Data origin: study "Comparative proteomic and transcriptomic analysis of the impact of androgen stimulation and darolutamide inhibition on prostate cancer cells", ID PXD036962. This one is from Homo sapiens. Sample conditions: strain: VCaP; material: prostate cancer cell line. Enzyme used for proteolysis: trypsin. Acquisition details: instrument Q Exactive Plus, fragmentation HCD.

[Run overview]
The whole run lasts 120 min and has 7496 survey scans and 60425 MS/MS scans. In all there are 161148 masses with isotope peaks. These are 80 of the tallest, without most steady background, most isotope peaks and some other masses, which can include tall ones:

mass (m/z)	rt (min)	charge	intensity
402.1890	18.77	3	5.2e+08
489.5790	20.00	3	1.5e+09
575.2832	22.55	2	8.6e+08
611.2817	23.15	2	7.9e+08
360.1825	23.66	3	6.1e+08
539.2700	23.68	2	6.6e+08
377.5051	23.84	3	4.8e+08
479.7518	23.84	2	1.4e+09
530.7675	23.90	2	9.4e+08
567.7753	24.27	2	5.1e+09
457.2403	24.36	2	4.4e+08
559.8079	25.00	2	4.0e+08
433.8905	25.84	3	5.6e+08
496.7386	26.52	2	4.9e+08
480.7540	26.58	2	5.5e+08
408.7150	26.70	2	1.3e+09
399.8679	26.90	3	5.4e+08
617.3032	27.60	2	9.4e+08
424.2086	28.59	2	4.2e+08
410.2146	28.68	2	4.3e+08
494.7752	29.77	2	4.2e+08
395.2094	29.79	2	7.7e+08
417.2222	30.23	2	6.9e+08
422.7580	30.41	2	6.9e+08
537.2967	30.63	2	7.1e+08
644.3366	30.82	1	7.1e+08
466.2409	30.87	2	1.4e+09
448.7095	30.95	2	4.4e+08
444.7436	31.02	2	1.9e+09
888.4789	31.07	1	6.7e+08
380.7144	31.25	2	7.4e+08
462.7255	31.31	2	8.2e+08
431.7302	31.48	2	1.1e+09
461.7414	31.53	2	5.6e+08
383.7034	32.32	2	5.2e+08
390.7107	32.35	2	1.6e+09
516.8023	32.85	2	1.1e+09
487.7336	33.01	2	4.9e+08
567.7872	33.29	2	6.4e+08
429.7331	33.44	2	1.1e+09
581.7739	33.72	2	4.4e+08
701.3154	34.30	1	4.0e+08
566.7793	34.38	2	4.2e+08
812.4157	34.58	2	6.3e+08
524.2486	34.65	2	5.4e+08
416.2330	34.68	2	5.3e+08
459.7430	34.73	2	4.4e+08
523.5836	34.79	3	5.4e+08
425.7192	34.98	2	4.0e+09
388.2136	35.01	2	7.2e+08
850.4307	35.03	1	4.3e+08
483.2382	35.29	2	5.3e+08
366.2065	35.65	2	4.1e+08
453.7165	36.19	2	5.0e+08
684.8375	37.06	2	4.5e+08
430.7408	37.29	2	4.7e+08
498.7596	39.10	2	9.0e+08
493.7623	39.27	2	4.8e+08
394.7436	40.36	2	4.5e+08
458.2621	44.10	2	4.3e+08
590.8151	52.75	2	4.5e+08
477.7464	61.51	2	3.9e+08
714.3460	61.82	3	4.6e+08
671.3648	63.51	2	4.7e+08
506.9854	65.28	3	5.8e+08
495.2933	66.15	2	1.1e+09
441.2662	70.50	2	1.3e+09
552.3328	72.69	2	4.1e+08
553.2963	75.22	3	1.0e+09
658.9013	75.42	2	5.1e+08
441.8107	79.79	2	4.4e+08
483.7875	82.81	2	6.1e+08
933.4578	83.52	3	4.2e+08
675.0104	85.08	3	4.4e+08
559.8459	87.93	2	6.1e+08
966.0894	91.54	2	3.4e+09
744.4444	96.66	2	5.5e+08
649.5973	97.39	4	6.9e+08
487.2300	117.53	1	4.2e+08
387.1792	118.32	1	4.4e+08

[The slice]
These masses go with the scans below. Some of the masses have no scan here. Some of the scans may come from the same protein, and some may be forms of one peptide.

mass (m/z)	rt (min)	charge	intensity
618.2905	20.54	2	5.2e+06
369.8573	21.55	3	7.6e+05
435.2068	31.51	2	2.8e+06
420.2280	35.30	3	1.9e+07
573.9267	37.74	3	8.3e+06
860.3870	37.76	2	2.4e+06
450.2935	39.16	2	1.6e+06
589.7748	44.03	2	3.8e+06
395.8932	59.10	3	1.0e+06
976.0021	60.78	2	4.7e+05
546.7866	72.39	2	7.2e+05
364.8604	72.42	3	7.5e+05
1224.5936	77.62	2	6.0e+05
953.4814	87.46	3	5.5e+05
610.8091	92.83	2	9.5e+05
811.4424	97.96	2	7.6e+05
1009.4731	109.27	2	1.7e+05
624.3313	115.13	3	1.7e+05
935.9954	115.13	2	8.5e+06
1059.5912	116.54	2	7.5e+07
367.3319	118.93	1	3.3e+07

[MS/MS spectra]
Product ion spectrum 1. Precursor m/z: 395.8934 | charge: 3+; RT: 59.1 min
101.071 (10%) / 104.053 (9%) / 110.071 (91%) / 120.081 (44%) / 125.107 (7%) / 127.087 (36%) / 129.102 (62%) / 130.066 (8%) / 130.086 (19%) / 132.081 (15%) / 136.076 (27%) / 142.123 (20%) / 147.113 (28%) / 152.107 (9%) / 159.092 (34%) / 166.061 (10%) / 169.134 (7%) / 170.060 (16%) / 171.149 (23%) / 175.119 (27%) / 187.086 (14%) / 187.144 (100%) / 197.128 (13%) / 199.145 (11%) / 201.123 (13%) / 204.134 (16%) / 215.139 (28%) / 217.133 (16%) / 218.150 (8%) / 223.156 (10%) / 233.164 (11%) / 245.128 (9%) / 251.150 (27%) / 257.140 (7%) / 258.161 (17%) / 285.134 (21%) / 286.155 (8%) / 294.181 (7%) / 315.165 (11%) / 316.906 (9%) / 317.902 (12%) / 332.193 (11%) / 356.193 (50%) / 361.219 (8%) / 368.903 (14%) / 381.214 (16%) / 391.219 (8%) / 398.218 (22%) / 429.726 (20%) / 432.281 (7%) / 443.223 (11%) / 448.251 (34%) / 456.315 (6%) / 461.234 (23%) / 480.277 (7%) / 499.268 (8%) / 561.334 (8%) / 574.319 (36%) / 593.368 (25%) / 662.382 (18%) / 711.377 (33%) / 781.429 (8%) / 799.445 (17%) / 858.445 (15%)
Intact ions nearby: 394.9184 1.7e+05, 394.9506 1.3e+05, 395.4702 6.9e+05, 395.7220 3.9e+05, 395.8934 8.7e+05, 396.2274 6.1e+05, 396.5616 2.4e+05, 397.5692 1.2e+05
Fragment ions:
| m/z | ion |
|---|---|
| 101.071 | immonium Q |
| 110.071 | immonium H |
| 120.081 | immonium F |
| 129.102 | y1-H2O+ |
| 130.086 | y1-NH3+ |
| 147.113 | y1+ |
| 187.144 | a2+ |
| 197.128 | b2-H2O+ |
| 204.134 | y2+ |
| 215.139 | b2+ |
| 223.156 | int. HI-CO |
| 251.150 | int. HI |
| 257.140 | int. FH-CO |
| 285.134 | int. FH |
| 315.165 | y3-NH3+ |
| 332.193 | y3+ |
| 356.193 | y6++ |
| 398.218 | int. LFH |
| 429.726 | y7++ |
| 443.223 | y4-H2O+ |
| 461.234 | y4+ |
| 499.268 | int. TLFH |
| 574.319 | y5+ |
| 711.377 | y6+ |
| 858.445 | y7+ |
Proposed sequence: LTLFHIEQGK (prob. 99%)
From: Isoaspartyl peptidase/L-asparaginase (ASRGL1, Q7L266)

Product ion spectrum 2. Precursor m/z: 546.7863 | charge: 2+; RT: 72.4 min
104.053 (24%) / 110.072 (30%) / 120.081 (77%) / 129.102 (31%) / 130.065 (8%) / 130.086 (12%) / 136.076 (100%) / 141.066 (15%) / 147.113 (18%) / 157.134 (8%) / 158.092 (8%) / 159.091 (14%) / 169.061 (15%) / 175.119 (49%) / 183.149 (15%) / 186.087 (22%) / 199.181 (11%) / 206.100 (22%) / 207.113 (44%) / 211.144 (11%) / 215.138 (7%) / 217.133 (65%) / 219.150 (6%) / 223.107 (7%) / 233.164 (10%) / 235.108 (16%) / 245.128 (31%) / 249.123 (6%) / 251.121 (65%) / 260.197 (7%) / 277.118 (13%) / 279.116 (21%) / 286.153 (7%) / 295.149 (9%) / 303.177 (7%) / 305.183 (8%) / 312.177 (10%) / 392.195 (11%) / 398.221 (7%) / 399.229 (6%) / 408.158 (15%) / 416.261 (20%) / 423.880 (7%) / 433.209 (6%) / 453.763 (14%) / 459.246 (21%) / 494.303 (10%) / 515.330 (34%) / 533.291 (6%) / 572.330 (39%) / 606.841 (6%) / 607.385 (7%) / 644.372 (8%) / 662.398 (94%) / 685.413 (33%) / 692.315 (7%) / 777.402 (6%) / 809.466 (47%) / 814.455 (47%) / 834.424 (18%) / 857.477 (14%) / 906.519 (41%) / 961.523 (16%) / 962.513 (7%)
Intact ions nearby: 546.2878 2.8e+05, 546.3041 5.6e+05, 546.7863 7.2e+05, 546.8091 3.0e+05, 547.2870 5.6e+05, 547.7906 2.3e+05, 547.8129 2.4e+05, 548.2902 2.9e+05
Fragment ions:
| m/z | ion |
|---|---|
| 104.053 | immonium M |
| 110.072 | immonium H |
| 120.081 | immonium F |
| 158.092 | y1-NH3+ |
| 175.119 | y1+ |
| 251.121 | a2+ |
| 279.116 | b2+ |
| 295.149 | y2-NH3+ |
| 312.177 | y2+ |
| 398.221 | int. LFH |
| 408.158 | b3+ |
| 459.246 | y3+ |
| 572.330 | y4+ |
| 685.413 | y5+ |
| 814.455 | y6+ |
| 961.523 | y7+ |
Proposed sequence: MFEILFHR (prob. 99%)
From: Zinc finger and BTB domain-containing protein 16 (ZBTB16, Q05516)

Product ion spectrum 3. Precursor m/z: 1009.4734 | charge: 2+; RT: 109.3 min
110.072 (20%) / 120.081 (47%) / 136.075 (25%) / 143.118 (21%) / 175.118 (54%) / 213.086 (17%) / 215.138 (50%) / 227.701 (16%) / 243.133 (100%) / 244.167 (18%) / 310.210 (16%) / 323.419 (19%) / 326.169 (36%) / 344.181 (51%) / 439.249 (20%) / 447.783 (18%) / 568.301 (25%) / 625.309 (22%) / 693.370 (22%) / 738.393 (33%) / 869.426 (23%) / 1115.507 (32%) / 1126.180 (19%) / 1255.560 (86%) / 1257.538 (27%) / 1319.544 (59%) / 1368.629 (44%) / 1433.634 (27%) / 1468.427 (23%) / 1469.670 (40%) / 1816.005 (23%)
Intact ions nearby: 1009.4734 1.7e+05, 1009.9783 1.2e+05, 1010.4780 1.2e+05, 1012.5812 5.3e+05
Fragment ions:
| m/z | ion |
|---|---|
| 120.081 | immonium F |
| 175.118 | y1+ |
| 215.138 | a2+ |
| 243.133 | b2+ |
| 326.169 | int. LET-H2O |
| 344.181 | int. LET |
| 568.301 | b5-H2O+ |
| 625.309 | y5+ |
| 738.393 | y6+ |
| 869.426 | y7+ |
| 1115.507 | y9+ |
| 1255.560 | y11-CH4SO+ |
| 1319.544 | y11+ |
Proposed sequence: ELLETLGM[+15.9949]MDMLFATMR (prob. 80%); or ELLETLGMM[+15.9949]DMLFATMR (prob. 5%)
Same sequence; the site is what is uncertain.
From: U3 small nucleolar RNA-associated protein 15 homolog (UTP15, Q8TED0)

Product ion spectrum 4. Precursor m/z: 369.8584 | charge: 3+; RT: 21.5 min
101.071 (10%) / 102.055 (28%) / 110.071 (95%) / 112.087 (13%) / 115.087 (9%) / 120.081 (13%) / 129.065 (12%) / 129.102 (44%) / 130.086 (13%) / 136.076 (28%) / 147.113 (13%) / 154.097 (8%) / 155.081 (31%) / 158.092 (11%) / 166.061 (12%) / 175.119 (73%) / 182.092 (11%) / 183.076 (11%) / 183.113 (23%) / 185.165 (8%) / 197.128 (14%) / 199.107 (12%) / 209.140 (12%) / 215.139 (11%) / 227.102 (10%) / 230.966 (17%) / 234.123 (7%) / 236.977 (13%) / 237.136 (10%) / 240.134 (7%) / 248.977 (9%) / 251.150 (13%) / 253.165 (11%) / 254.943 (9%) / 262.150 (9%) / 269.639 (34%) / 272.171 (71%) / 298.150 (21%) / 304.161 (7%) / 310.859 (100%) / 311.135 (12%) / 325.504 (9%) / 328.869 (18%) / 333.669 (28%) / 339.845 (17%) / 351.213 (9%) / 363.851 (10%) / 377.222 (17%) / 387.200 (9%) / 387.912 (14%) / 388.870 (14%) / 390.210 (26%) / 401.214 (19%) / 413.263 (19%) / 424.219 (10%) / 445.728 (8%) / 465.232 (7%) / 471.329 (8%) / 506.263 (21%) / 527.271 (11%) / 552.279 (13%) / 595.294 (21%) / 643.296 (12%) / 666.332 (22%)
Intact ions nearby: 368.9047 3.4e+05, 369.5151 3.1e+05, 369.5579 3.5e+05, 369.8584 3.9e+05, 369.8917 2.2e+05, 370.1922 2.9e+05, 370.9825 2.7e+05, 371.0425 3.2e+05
Fragment ions:
| m/z | ion |
|---|---|
| 101.071 | a1+ |
| 102.055 | immonium E |
| 110.071 | immonium H |
| 112.087 | immonium R-NH3 |
| 129.065 | int. AG |
| 158.092 | y1-NH3+ |
| 175.119 | y1+ |
| 182.092 | b2-H2O+ |
| 183.076 | b2-NH3+ |
| 199.107 | int. EP-CO |
| 227.102 | int. EP |
| 269.639 | y4++ |
| 272.171 | y2+ |
| 298.150 | y5++ |
| 311.135 | b3-H2O+ |
| 333.669 | y6++ |
| 363.851 | p-H2O+++ |
| 390.210 | y7++ |
| 401.214 | y3+ |
| 424.219 | b4-H2O+ |
| 445.728 | y8-H2O++ |
| 552.279 | b6-H2O+ |
| 595.294 | y5+ |
| 666.332 | y6+ |
Proposed sequence: QAEIAGHEPR (prob. 99%)
From: Spectrin alpha chain, non-erythrocytic 1 (SPTAN1, Q13813)

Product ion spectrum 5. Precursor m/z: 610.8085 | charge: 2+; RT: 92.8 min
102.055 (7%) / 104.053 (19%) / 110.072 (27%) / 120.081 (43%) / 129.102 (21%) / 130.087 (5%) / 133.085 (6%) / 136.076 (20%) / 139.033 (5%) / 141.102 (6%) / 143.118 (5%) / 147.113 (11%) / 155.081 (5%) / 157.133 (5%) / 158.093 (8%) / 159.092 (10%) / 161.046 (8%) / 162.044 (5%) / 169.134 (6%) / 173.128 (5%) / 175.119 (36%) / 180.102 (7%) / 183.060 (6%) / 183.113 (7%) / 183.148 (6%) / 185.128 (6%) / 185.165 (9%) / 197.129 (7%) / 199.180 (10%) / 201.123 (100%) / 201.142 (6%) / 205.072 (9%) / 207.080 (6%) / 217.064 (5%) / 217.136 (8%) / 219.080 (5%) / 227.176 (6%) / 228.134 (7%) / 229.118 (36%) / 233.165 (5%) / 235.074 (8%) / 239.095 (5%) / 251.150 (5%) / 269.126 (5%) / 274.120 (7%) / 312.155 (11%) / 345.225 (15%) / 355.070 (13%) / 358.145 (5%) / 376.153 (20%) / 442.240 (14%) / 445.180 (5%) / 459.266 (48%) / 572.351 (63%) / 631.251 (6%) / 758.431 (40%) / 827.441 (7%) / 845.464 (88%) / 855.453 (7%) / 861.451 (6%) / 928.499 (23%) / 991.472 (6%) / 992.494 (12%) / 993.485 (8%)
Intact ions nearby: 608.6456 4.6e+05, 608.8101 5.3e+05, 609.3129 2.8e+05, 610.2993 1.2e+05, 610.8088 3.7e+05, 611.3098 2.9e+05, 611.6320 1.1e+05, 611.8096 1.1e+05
Fragment ions:
| m/z | ion |
|---|---|
| 104.053 | immonium M |
| 158.093 | y1-NH3+ |
| 159.092 | immonium W |
| 175.119 | y1+ |
| 201.123 | a2+ |
| 207.080 | int. M[+15.9949]S-CO |
| 217.064 | int. M[+15.9949]S-H2O |
| 228.134 | int. IN |
| 229.118 | b2+ |
| 235.074 | int. M[+15.9949]S |
| 274.120 | int. SW |
| 312.155 | b3-CH4SO+ |
| 345.225 | y3+ |
| 358.145 | b3-H2O+ |
| 376.153 | b3+ |
| 442.240 | y4-NH3+ |
| 459.266 | y4+ |
| 572.351 | y5+ |
| 631.251 | b5-H2O+ |
| 758.431 | y6+ |
| 845.464 | y7+ |
| 928.499 | y8-CH4SO+ |
| 992.494 | y8+ |
Proposed sequence: DLM[+15.9949]SWINGIR (prob. 99%)
From: Spectrin alpha chain, non-erythrocytic 1 (SPTAN1, Q13813)

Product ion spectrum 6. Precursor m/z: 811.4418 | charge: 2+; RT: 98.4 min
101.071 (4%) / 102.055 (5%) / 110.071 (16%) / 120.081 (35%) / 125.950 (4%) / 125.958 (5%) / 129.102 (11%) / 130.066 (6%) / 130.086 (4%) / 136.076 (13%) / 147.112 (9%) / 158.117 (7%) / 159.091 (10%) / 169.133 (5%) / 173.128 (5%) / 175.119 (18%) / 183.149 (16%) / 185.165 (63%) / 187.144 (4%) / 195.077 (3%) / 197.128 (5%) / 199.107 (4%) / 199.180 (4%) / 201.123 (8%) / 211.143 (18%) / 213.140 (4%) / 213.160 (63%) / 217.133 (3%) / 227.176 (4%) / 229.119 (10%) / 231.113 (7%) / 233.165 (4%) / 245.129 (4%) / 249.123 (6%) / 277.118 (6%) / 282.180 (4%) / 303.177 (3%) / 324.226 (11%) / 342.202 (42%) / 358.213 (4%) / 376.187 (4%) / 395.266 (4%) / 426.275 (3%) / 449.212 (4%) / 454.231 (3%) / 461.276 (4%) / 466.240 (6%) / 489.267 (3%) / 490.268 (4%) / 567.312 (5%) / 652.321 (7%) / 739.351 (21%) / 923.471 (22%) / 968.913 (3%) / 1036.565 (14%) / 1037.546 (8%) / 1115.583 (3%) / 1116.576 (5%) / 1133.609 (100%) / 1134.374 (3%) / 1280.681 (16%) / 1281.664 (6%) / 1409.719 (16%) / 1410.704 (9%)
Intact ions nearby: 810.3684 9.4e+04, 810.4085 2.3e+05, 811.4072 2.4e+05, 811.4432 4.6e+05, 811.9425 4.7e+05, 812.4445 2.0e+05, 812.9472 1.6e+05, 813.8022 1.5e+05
Fragment ions:
| m/z | ion |
|---|---|
| 101.071 | immonium Q |
| 102.055 | immonium E |
| 120.081 | immonium F |
| 136.076 | immonium Y |
| 159.091 | immonium W |
| 175.119 | y1+ |
| 183.149 | int. PL-CO |
| 185.165 | a2+ |
| 199.180 | int. LL-CO |
| 201.123 | int. VE-CO |
| 211.143 | int. PL |
| 213.160 | b2+ |
| 217.133 | int. FP-CO |
| 227.176 | int. LL |
| 229.119 | int. VE |
| 245.129 | int. FP |
| 249.123 | int. EF-CO |
| 277.118 | int. EF |
| 303.177 | y2+ |
| 324.226 | int. PLL |
| 342.202 | b3+ |
| 358.213 | int. FPL |
| 376.187 | int. VEF |
| 395.266 | int. PLLA |
| 449.212 | y3-NH3+ |
| 461.276 | a4+ |
| 466.240 | y3+ |
| 489.267 | b4+ |
| 567.312 | y9++ |
| 652.321 | y4+ |
| 739.351 | y5+ |
| 923.471 | y7+ |
| 1036.565 | y8+ |
| 1116.576 | y9-NH3+ |
| 1133.609 | y9+ |
| 1280.681 | y10+ |
| 1409.719 | y11+ |
Proposed sequence: LVEFPLLASWYQR (prob. 99%)
From: Glutathione S-transferase C-terminal domain-containing protein (GSTCD, Q8NEC7)

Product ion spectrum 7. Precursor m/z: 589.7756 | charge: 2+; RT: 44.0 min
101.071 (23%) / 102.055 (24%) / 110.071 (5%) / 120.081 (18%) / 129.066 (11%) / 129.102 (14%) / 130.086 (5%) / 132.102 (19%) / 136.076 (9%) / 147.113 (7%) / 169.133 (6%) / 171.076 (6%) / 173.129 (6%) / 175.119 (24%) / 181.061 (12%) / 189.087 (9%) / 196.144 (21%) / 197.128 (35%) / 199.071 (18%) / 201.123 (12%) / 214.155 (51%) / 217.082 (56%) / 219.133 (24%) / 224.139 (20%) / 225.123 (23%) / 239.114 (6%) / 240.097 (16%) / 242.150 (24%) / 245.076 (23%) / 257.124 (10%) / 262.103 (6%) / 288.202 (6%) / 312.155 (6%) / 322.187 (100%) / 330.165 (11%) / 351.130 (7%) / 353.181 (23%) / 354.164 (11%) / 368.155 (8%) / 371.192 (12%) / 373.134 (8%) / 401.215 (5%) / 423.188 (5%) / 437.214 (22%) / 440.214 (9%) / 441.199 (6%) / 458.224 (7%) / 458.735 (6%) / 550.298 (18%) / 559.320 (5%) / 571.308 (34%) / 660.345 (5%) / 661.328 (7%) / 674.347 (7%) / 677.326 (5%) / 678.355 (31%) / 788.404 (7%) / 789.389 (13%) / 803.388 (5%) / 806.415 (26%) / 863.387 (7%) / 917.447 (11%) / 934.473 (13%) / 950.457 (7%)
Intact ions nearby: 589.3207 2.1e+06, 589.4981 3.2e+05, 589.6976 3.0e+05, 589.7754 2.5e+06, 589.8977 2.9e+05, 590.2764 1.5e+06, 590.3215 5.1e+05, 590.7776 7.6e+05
Fragment ions:
| m/z | ion |
|---|---|
| 101.071 | immonium Q |
| 102.055 | immonium E |
| 120.081 | immonium F |
| 175.119 | y1+ |
| 217.082 | a2+ |
| 245.076 | b2+ |
| 322.187 | y2+ |
| 373.134 | b3+ |
| 437.214 | y3+ |
| 458.735 | y7-H2O++ |
| 550.298 | y4+ |
| 660.345 | y5-H2O+ |
| 661.328 | y5-NH3+ |
| 678.355 | y5+ |
| 788.404 | y6-H2O+ |
| 789.389 | y6-NH3+ |
| 806.415 | y6+ |
| 917.447 | y7-NH3+ |
| 934.473 | y7+ |
Proposed sequence: DEQQQLDFR (prob. 99%)
From: Inactive tyrosine-protein kinase 7 (PTK7, Q13308)

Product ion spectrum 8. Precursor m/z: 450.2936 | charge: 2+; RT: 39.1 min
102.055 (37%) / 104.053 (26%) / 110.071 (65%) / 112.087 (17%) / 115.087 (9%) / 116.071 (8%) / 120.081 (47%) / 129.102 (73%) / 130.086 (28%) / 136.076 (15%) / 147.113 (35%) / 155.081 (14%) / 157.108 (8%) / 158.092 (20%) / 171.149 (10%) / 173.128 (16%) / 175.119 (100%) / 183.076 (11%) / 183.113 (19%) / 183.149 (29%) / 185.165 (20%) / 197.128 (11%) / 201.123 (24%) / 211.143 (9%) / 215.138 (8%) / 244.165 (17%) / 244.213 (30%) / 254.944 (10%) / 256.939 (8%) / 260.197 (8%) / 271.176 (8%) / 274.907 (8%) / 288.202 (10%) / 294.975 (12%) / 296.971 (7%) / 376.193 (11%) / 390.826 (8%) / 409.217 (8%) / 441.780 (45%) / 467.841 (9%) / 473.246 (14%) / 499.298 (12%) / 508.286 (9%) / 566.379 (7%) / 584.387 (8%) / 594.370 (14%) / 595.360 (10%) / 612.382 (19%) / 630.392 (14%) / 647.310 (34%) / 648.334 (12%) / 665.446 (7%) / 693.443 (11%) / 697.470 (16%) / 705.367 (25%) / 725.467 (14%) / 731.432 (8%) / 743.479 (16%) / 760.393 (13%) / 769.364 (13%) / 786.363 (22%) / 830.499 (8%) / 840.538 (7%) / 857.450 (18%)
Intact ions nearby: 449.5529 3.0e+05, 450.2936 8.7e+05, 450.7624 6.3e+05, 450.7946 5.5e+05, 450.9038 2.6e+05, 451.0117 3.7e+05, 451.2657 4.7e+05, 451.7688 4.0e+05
Fragment ions:
| m/z | ion |
|---|---|
| 112.087 | immonium R-NH3 |
| 157.108 | y1-H2O+ |
| 158.092 | y1-NH3+ |
| 175.119 | y1+ |
| 271.176 | y2-NH3+ |
| 288.202 | y2+ |
| 441.780 | p-NH3++ |
| 499.298 | b4+ |
| 584.387 | a5+ |
| 594.370 | b5-H2O+ |
| 595.360 | b5-NH3+ |
| 612.382 | b5+ |
| 630.392 | y5+ |
| 697.470 | a6+ |
| 725.467 | b6+ |
| 743.479 | y6+ |
Proposed sequence: RLQTLLR (prob. 95%)
From: WD repeat-containing protein 26 (WDR26, Q9H7D7) (or a close relative)

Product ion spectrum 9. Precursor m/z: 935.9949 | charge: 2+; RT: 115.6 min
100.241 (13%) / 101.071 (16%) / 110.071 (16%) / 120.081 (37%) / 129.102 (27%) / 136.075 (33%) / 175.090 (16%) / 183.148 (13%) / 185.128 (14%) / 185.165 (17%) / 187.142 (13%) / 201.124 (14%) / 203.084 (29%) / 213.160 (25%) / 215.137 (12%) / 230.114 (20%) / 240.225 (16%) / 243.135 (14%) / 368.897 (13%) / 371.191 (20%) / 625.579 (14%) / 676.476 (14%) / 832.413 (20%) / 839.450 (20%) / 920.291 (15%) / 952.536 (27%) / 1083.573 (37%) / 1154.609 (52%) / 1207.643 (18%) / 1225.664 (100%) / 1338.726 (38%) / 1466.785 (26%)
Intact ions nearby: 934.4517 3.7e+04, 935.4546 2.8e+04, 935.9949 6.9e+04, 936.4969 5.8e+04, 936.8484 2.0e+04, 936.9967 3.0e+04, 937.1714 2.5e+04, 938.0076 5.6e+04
Fragment ions:
| m/z | ion |
|---|---|
| 136.075 | immonium Y |
| 175.090 | a2+ |
| 185.128 | int. AI |
| 187.142 | int. TI-CO |
| 203.084 | b2+ |
| 215.137 | int. TI |
| 839.450 | y7+ |
| 952.536 | y8+ |
| 1083.573 | y9+ |
| 1154.609 | y10+ |
| 1207.643 | y11-H2O+ |
| 1338.726 | y12+ |
| 1466.785 | y14+ |
Proposed sequence: AMTTGAIAAMLSTILYSR (prob. 90%)
From: Proteasome subunit beta type-1 (PSMB1, P20618)

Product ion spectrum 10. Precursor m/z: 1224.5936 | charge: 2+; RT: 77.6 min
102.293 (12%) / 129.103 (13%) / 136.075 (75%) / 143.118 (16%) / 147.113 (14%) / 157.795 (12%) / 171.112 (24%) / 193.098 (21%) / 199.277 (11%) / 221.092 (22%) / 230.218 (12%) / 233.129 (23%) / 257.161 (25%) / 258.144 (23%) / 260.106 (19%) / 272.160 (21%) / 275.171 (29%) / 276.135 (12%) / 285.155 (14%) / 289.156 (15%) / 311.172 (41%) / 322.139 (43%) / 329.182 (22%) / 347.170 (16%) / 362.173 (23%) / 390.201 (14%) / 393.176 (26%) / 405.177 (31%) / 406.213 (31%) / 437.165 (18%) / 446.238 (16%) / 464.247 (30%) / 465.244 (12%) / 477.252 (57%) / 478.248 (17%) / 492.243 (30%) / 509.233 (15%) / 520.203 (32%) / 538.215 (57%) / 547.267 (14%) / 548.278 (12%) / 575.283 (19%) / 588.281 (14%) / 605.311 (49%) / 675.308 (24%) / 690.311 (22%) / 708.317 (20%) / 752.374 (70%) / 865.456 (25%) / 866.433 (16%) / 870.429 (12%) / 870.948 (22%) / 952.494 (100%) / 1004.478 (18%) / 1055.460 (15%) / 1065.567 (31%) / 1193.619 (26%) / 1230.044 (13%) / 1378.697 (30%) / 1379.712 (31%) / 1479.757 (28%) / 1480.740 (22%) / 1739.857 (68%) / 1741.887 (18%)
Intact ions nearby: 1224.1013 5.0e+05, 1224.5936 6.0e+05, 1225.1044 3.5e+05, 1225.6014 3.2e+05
Fragment ions:
| m/z | ion |
|---|---|
| 129.103 | y1-H2O+ |
| 136.075 | immonium Y |
| 143.118 | a2+ |
| 147.113 | y1+ |
| 171.112 | b2+ |
| 193.098 | int. GY-CO |
| 221.092 | int. GY |
| 257.161 | y2-H2O+ |
| 258.144 | y2-NH3+ |
| 260.106 | int. MQ |
| 272.160 | b3+ |
| 275.171 | y2+ |
| 276.135 | int. FQ |
| 311.172 | b4-H2O+ |
| 322.139 | int. TGY |
| 329.182 | b4+ |
| 347.170 | int. FQA |
| 362.173 | int. PYT |
| 406.213 | y3+ |
| 437.165 | int. GYTD |
| 464.247 | a5+ |
| 477.252 | y4+ |
| 492.243 | b5+ |
| 575.283 | b6-H2O+ |
| 588.281 | y5-NH3+ |
| 605.311 | y5+ |
| 675.308 | int. PYTGQQ |
| 690.311 | b7-H2O+ |
| 708.317 | b7+ |
| 752.374 | y6+ |
| 865.456 | y7+ |
| 870.429 | y15++ |
| 952.494 | y8+ |
| 1065.567 | y9+ |
| 1193.619 | y10+ |
| 1378.697 | y12+ |
| 1379.712 | y12+ isotope |
| 1479.757 | y13+ |
| 1739.857 | y15+ |
Proposed sequence: AVTGYTDPYTGQQISLFQAMQK at M+1 (prob. 90%)
From: Epiplakin (EPPK1, P58107)

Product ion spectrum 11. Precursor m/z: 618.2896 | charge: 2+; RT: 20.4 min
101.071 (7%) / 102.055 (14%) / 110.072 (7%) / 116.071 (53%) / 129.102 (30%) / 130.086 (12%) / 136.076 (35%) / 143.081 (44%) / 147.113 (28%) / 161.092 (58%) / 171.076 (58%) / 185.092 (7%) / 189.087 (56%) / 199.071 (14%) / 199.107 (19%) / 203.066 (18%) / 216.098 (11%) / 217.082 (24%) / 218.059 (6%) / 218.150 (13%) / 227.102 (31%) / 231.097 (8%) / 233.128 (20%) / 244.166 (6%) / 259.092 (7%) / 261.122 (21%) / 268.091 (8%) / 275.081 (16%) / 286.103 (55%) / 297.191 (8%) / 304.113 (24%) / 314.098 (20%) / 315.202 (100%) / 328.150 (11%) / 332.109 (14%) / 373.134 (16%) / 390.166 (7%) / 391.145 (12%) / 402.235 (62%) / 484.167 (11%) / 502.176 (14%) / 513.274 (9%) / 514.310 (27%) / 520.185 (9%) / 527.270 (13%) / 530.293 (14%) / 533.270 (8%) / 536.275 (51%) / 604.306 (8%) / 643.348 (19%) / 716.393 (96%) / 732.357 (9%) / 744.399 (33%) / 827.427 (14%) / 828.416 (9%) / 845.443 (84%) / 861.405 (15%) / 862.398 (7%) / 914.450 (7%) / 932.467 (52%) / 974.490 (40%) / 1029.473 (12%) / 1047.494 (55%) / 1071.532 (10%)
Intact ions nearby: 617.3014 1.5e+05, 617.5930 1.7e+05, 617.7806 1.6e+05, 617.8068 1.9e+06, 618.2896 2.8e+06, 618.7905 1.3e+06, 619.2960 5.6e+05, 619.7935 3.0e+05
Fragment ions:
| m/z | ion |
|---|---|
| 101.071 | immonium Q |
| 102.055 | immonium E |
| 129.102 | y1-H2O+ |
| 130.086 | y1-NH3+ |
| 147.113 | y1+ |
| 161.092 | a2+ |
| 171.076 | b2-H2O+ |
| 185.092 | int. SP |
| 189.087 | b2+ |
| 199.071 | int. TD-H2O |
| 203.066 | int. DS |
| 216.098 | int. SQ |
| 217.082 | int. TD |
| 218.150 | y2+ |
| 286.103 | b3-H2O+ |
| 297.191 | y3-H2O+ |
| 304.113 | b3+ |
| 314.098 | int. DSE-H2O |
| 315.202 | y3+ |
| 332.109 | int. DSE |
| 373.134 | b4-H2O+ |
| 391.145 | b4+ |
| 402.235 | y4+ |
| 502.176 | b5-H2O+ |
| 520.185 | b5+ |
| 530.293 | y5+ |
| 716.393 | y7+ |
| 827.427 | y8-H2O+ |
| 828.416 | y8-NH3+ |
| 845.443 | y8+ |
| 914.450 | y9-H2O+ |
| 932.467 | y9+ |
| 1047.494 | y10+ |
Proposed sequence: STDSEVSQSPAK (prob. 99%)
From: CCR4-NOT transcription complex subunit 3 (CNOT3, O75175)
Looks chimeric with: YPETTEGGRPK/2 at m/z 617.81, with y2+ 244.166, b2+ 261.122, b3+ 390.166, y5+ 514.310, y6+ 643.348, y7+ 744.399, y9+ 974.490

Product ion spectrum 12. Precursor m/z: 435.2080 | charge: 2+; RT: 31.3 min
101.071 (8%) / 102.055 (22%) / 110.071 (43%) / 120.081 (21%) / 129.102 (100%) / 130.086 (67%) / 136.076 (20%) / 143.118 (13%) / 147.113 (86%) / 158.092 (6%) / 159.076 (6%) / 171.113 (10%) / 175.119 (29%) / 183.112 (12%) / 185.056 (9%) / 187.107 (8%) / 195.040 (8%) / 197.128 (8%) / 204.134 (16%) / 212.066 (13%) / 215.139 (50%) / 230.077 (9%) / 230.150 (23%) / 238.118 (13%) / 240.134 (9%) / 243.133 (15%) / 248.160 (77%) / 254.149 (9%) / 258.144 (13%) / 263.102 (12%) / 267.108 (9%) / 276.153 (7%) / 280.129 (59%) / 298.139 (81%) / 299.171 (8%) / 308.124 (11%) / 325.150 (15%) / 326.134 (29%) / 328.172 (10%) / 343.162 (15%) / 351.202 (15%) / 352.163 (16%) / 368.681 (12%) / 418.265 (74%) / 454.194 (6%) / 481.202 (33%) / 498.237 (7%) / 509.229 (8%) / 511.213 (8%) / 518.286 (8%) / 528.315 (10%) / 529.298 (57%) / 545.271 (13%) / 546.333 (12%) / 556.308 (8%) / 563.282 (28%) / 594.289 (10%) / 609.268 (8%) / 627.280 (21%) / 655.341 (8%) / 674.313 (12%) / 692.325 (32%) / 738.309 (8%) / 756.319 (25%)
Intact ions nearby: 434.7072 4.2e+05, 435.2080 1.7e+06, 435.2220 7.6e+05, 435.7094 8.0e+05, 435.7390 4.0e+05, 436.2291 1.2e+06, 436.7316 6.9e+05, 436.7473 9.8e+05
Fragment ions:
| m/z | ion |
|---|---|
| 102.055 | immonium E |
| 120.081 | immonium F |
| 129.102 | y1-H2O+ |
| 130.086 | y1-NH3+ |
| 147.113 | y1+ |
| 215.139 | a2+ |
| 243.133 | b2+ |
| 351.202 | y3+ |
| 498.237 | y4+ |
| 563.282 | y5-CH4SO+ |
| 609.268 | y5-H2O+ |
| 627.280 | y5+ |
| 692.325 | y6-CH4SO+ |
| 738.309 | y6-H2O+ |
| 756.319 | y6+ |
Proposed sequence: LEEM[+15.9949]GFK (prob. 85%); or anything else (prob. 15%)

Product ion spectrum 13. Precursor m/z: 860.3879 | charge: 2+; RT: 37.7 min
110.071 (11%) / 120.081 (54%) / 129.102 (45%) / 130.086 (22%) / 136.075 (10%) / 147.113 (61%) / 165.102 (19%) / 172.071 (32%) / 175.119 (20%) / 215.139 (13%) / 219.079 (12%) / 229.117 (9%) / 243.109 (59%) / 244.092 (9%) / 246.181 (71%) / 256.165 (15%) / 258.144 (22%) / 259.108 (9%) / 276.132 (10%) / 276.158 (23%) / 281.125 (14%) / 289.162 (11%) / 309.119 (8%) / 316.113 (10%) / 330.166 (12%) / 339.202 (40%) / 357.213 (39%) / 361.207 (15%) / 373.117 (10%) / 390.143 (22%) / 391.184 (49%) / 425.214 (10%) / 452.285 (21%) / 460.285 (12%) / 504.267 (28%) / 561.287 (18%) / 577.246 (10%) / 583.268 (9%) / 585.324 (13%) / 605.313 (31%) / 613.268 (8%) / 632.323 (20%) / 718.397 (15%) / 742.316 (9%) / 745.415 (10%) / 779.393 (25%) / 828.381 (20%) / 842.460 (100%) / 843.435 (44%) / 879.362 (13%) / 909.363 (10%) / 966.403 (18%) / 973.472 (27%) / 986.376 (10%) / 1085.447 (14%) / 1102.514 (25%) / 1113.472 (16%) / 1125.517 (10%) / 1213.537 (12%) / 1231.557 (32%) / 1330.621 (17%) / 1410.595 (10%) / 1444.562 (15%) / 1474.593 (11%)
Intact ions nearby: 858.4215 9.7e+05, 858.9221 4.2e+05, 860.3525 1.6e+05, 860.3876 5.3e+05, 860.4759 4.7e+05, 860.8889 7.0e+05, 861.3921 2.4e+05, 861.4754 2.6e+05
Fragment ions:
| m/z | ion |
|---|---|
| 110.071 | immonium H |
| 120.081 | immonium F |
| 129.102 | y1-H2O+ |
| 130.086 | y1-NH3+ |
| 147.113 | y1+ |
| 172.071 | b2+ |
| 243.109 | b3+ |
| 246.181 | y2+ |
| 316.113 | int. EEG |
| 361.207 | y3+ |
| 373.117 | b4-NH3+ |
| 390.143 | b4+ |
| 425.214 | b5-CH4SO+ |
| 561.287 | y5+ |
| 632.323 | y6+ |
| 779.393 | y7+ |
| 828.381 | p-CH4SO++ |
| 973.472 | y9+ |
| 1102.514 | y10+ |
| 1213.537 | y11-H2O+ |
| 1231.557 | y11+ |
| 1330.621 | y12+ |
| 1410.595 | b14-CH4SO+ |
| 1474.593 | b14+ |
Proposed sequence: GNAM[+15.9949]VEEGHFAAEDVK (prob. 99%)
From: Spectrin alpha chain, non-erythrocytic 1 (SPTAN1, Q13813)

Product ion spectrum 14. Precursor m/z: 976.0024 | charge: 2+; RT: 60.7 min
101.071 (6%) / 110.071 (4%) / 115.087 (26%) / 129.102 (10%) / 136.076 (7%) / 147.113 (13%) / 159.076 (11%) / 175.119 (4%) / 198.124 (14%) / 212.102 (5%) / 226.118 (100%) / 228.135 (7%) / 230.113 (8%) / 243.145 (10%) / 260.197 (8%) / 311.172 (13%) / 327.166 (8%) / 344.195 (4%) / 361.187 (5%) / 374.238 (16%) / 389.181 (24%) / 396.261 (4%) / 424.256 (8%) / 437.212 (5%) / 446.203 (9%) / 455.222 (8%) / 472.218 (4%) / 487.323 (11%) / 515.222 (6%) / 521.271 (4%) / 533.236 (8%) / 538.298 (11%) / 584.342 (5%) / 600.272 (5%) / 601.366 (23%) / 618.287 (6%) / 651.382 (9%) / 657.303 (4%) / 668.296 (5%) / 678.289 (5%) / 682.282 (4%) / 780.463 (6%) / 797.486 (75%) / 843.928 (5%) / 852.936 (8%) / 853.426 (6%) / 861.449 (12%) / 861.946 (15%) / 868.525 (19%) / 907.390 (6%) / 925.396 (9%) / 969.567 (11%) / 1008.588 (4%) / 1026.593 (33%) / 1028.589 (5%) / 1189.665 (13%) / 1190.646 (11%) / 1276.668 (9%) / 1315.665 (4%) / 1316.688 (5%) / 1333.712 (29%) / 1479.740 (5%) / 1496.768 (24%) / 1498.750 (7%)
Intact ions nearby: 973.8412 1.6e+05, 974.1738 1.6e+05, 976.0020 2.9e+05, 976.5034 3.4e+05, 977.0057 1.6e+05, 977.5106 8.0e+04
Fragment ions:
| m/z | ion |
|---|---|
| 101.071 | immonium Q |
| 129.102 | y1-H2O+ |
| 136.076 | immonium Y |
| 147.113 | y1+ |
| 159.076 | b2+ |
| 198.124 | int. PQ-CO |
| 212.102 | b3-H2O+ |
| 226.118 | int. PQ |
| 228.135 | int. NL |
| 230.113 | b3+ |
| 260.197 | y2+ |
| 311.172 | int. PVN |
| 327.166 | b4+ |
| 374.238 | y3+ |
| 389.181 | int. PQY |
| 424.256 | int. PVNL |
| 437.212 | b5-H2O+ |
| 446.203 | int. PQYG |
| 455.222 | b5+ |
| 487.323 | y4+ |
| 533.236 | int. PQYGS |
| 538.298 | int. PVNLN |
| 584.342 | y5-NH3+ |
| 600.272 | b6-H2O+ |
| 601.366 | y5+ |
| 618.287 | b6+ |
| 651.382 | int. PVNLNI |
| 657.303 | b7-H2O+ |
| 780.463 | y7-NH3+ |
| 797.486 | y7+ |
| 852.936 | y16-NH3++ |
| 861.449 | y16++ |
| 861.946 | y16++ isotope |
| 868.525 | y8+ |
| 907.390 | b9-H2O+ |
| 925.396 | b9+ |
| 969.567 | y9+ |
| 1008.588 | y10-H2O+ |
| 1026.593 | y10+ |
| 1189.665 | y11+ |
| 1316.688 | y13-NH3+ |
| 1333.712 | y13+ |
| 1479.740 | y14-NH3+ |
| 1496.768 | y14+ |
Proposed sequence: TGAPQYGSYGTAPVNLNIK (prob. 99%)
From: Pre-mRNA 3'-end-processing factor FIP1 (FIP1L1, Q6UN15)

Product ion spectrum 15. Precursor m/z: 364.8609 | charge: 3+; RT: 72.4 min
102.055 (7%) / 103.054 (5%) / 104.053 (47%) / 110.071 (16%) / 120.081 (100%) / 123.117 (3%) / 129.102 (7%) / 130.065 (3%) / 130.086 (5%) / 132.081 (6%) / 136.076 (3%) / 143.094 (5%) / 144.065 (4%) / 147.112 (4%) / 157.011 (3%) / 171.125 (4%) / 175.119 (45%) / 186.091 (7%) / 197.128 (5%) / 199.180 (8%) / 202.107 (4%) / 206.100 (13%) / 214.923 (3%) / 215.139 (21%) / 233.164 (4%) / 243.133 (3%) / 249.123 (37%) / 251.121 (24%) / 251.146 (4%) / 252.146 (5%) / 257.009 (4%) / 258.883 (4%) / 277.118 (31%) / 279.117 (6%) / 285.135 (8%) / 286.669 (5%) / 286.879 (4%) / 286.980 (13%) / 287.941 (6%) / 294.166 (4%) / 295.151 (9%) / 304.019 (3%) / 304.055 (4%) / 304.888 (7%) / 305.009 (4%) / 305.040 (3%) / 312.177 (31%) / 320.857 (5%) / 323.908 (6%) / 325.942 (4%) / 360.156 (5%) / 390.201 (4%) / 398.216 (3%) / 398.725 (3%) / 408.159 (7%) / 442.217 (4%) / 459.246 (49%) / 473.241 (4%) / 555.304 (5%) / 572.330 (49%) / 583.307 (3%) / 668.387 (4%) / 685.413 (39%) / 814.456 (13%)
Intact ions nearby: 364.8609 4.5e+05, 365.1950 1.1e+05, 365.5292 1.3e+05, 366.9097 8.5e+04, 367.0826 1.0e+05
Same neutral mass as scan 2, in a different charge state and at about the same time. Shared peaks include scan 2's b2+, b3+, y1+, y2+, y3+, y4+, y5+ and y6+.
Fragment ions:
| m/z | ion |
|---|---|
| 102.055 | immonium E |
| 104.053 | immonium M |
| 110.071 | immonium H |
| 120.081 | immonium F |
| 175.119 | y1+ |
| 215.139 | int. EI-CO |
| 243.133 | int. EI |
| 249.123 | int. FE-CO |
| 251.121 | a2+ |
| 277.118 | int. FE |
| 279.117 | b2+ |
| 285.135 | int. FH |
| 286.669 | y4++ |
| 294.166 | y2-H2O+ |
| 295.151 | y2-NH3+ |
| 312.177 | y2+ |
| 390.201 | int. FEI |
| 398.216 | int. LFH |
| 398.725 | y6-H2O++ |
| 408.159 | b3+ |
| 442.217 | y3-NH3+ |
| 459.246 | y3+ |
| 555.304 | y4-NH3+ |
| 572.330 | y4+ |
| 668.387 | y5-NH3+ |
| 685.413 | y5+ |
| 814.456 | y6+ |
Proposed sequence: MFEILFHR (prob. 99%)
From: Zinc finger and BTB domain-containing protein 16 (ZBTB16, Q05516)

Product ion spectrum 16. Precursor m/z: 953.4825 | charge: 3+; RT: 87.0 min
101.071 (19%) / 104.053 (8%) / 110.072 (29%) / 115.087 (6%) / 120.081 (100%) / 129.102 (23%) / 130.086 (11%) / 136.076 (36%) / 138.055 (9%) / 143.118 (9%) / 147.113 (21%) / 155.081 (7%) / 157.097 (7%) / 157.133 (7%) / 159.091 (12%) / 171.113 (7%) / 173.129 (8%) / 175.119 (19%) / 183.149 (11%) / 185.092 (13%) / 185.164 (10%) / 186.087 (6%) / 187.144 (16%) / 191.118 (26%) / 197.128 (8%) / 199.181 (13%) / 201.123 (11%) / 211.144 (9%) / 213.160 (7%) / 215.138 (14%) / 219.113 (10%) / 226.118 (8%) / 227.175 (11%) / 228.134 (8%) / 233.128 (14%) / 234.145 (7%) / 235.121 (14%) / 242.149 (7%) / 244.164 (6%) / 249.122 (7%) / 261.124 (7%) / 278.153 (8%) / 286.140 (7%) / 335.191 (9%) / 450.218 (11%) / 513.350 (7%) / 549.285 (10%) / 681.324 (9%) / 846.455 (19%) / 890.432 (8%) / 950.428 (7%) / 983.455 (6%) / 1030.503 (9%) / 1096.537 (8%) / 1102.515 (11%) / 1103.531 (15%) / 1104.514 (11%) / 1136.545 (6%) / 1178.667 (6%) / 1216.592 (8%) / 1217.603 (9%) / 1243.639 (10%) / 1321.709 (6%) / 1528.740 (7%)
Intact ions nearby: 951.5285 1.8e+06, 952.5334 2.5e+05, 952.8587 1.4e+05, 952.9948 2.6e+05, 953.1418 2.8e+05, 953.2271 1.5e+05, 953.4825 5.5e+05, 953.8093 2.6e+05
Fragment ions:
| m/z | ion |
|---|---|
| 110.072 | immonium H |
| 120.081 | immonium F |
| 129.102 | y1-H2O+ |
| 130.086 | y1-NH3+ |
| 136.076 | immonium Y |
| 143.118 | int. VA-CO |
| 147.113 | y1+ |
| 155.081 | int. PG |
| 157.097 | int. PS-CO |
| 171.113 | int. VA |
| 173.129 | int. SL-CO |
| 183.149 | int. LP-CO |
| 185.092 | int. PS |
| 185.164 | int. LV-CO |
| 191.118 | a2+ |
| 201.123 | int. SL |
| 211.144 | int. LP |
| 213.160 | int. LV |
| 219.113 | b2+ |
| 233.128 | int. PY-CO |
| 234.145 | y2+ |
| 261.124 | int. PY |
| 335.191 | y3+ |
| 450.218 | y4+ |
| 549.285 | y5+ |
| 846.455 | y8+ |
Proposed sequence: AFPYGNVAFPHLPGSAPSW[+15.9949]PSLVDTSK (prob. 20%); or AFPYGNVAFPHLP[+15.9949]GSAPSWPSLVDTSK (prob. 5%); or AFP[+15.9949]YGNVAFPHLPGSAPSWPSLVDTSK (prob. 5%); or anything else (prob. 70%)
Same sequence; the site is what is uncertain.
From: Pre-mRNA 3'-end-processing factor FIP1 (FIP1L1, Q6UN15), if the peptide is right

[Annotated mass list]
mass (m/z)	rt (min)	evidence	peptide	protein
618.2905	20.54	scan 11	STDSEVSQSPAK	CNOT3
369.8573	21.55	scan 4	QAEIAGHEPR	SPTAN1
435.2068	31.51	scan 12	LEEM[+15.9949]GFK	-
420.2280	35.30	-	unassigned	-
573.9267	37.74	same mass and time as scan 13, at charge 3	GNAM[+15.9949]VEEGHFAAEDVK	SPTAN1
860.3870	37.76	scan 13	GNAM[+15.9949]VEEGHFAAEDVK	SPTAN1
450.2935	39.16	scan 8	RLQTLLR	WDR26 (or a close relative)
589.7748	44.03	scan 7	DEQQQLDFR	PTK7
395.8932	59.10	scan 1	LTLFHIEQGK	ASRGL1
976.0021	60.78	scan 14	TGAPQYGSYGTAPVNLNIK	FIP1L1
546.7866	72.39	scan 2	MFEILFHR	ZBTB16
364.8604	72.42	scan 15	MFEILFHR	ZBTB16
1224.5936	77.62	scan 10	AVTGYTDPYTGQQISLFQAMQK at M+1	EPPK1
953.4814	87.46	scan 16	AFPYGNVAFPHLPGSAPSW[+15.9949]PSLVDTSK (only a guess)	FIP1L1, if the peptide is right
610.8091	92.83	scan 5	DLM[+15.9949]SWINGIR	SPTAN1
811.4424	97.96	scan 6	LVEFPLLASWYQR	GSTCD
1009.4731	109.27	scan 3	ELLETLGM[+15.9949]MDMLFATMR (site uncertain)	UTP15
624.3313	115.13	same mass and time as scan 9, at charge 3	AMTTGAIAAMLSTILYSR	PSMB1
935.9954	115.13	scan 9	AMTTGAIAAMLSTILYSR	PSMB1
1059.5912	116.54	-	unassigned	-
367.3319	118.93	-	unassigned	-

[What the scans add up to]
- Scans 4, 5 and 13: 3 peptides of Spectrin alpha chain, non-erythrocytic 1 (SPTAN1, Q13813). These scans cover residues 830-839, 847-862 and 1350-1359 of its 2472 residues.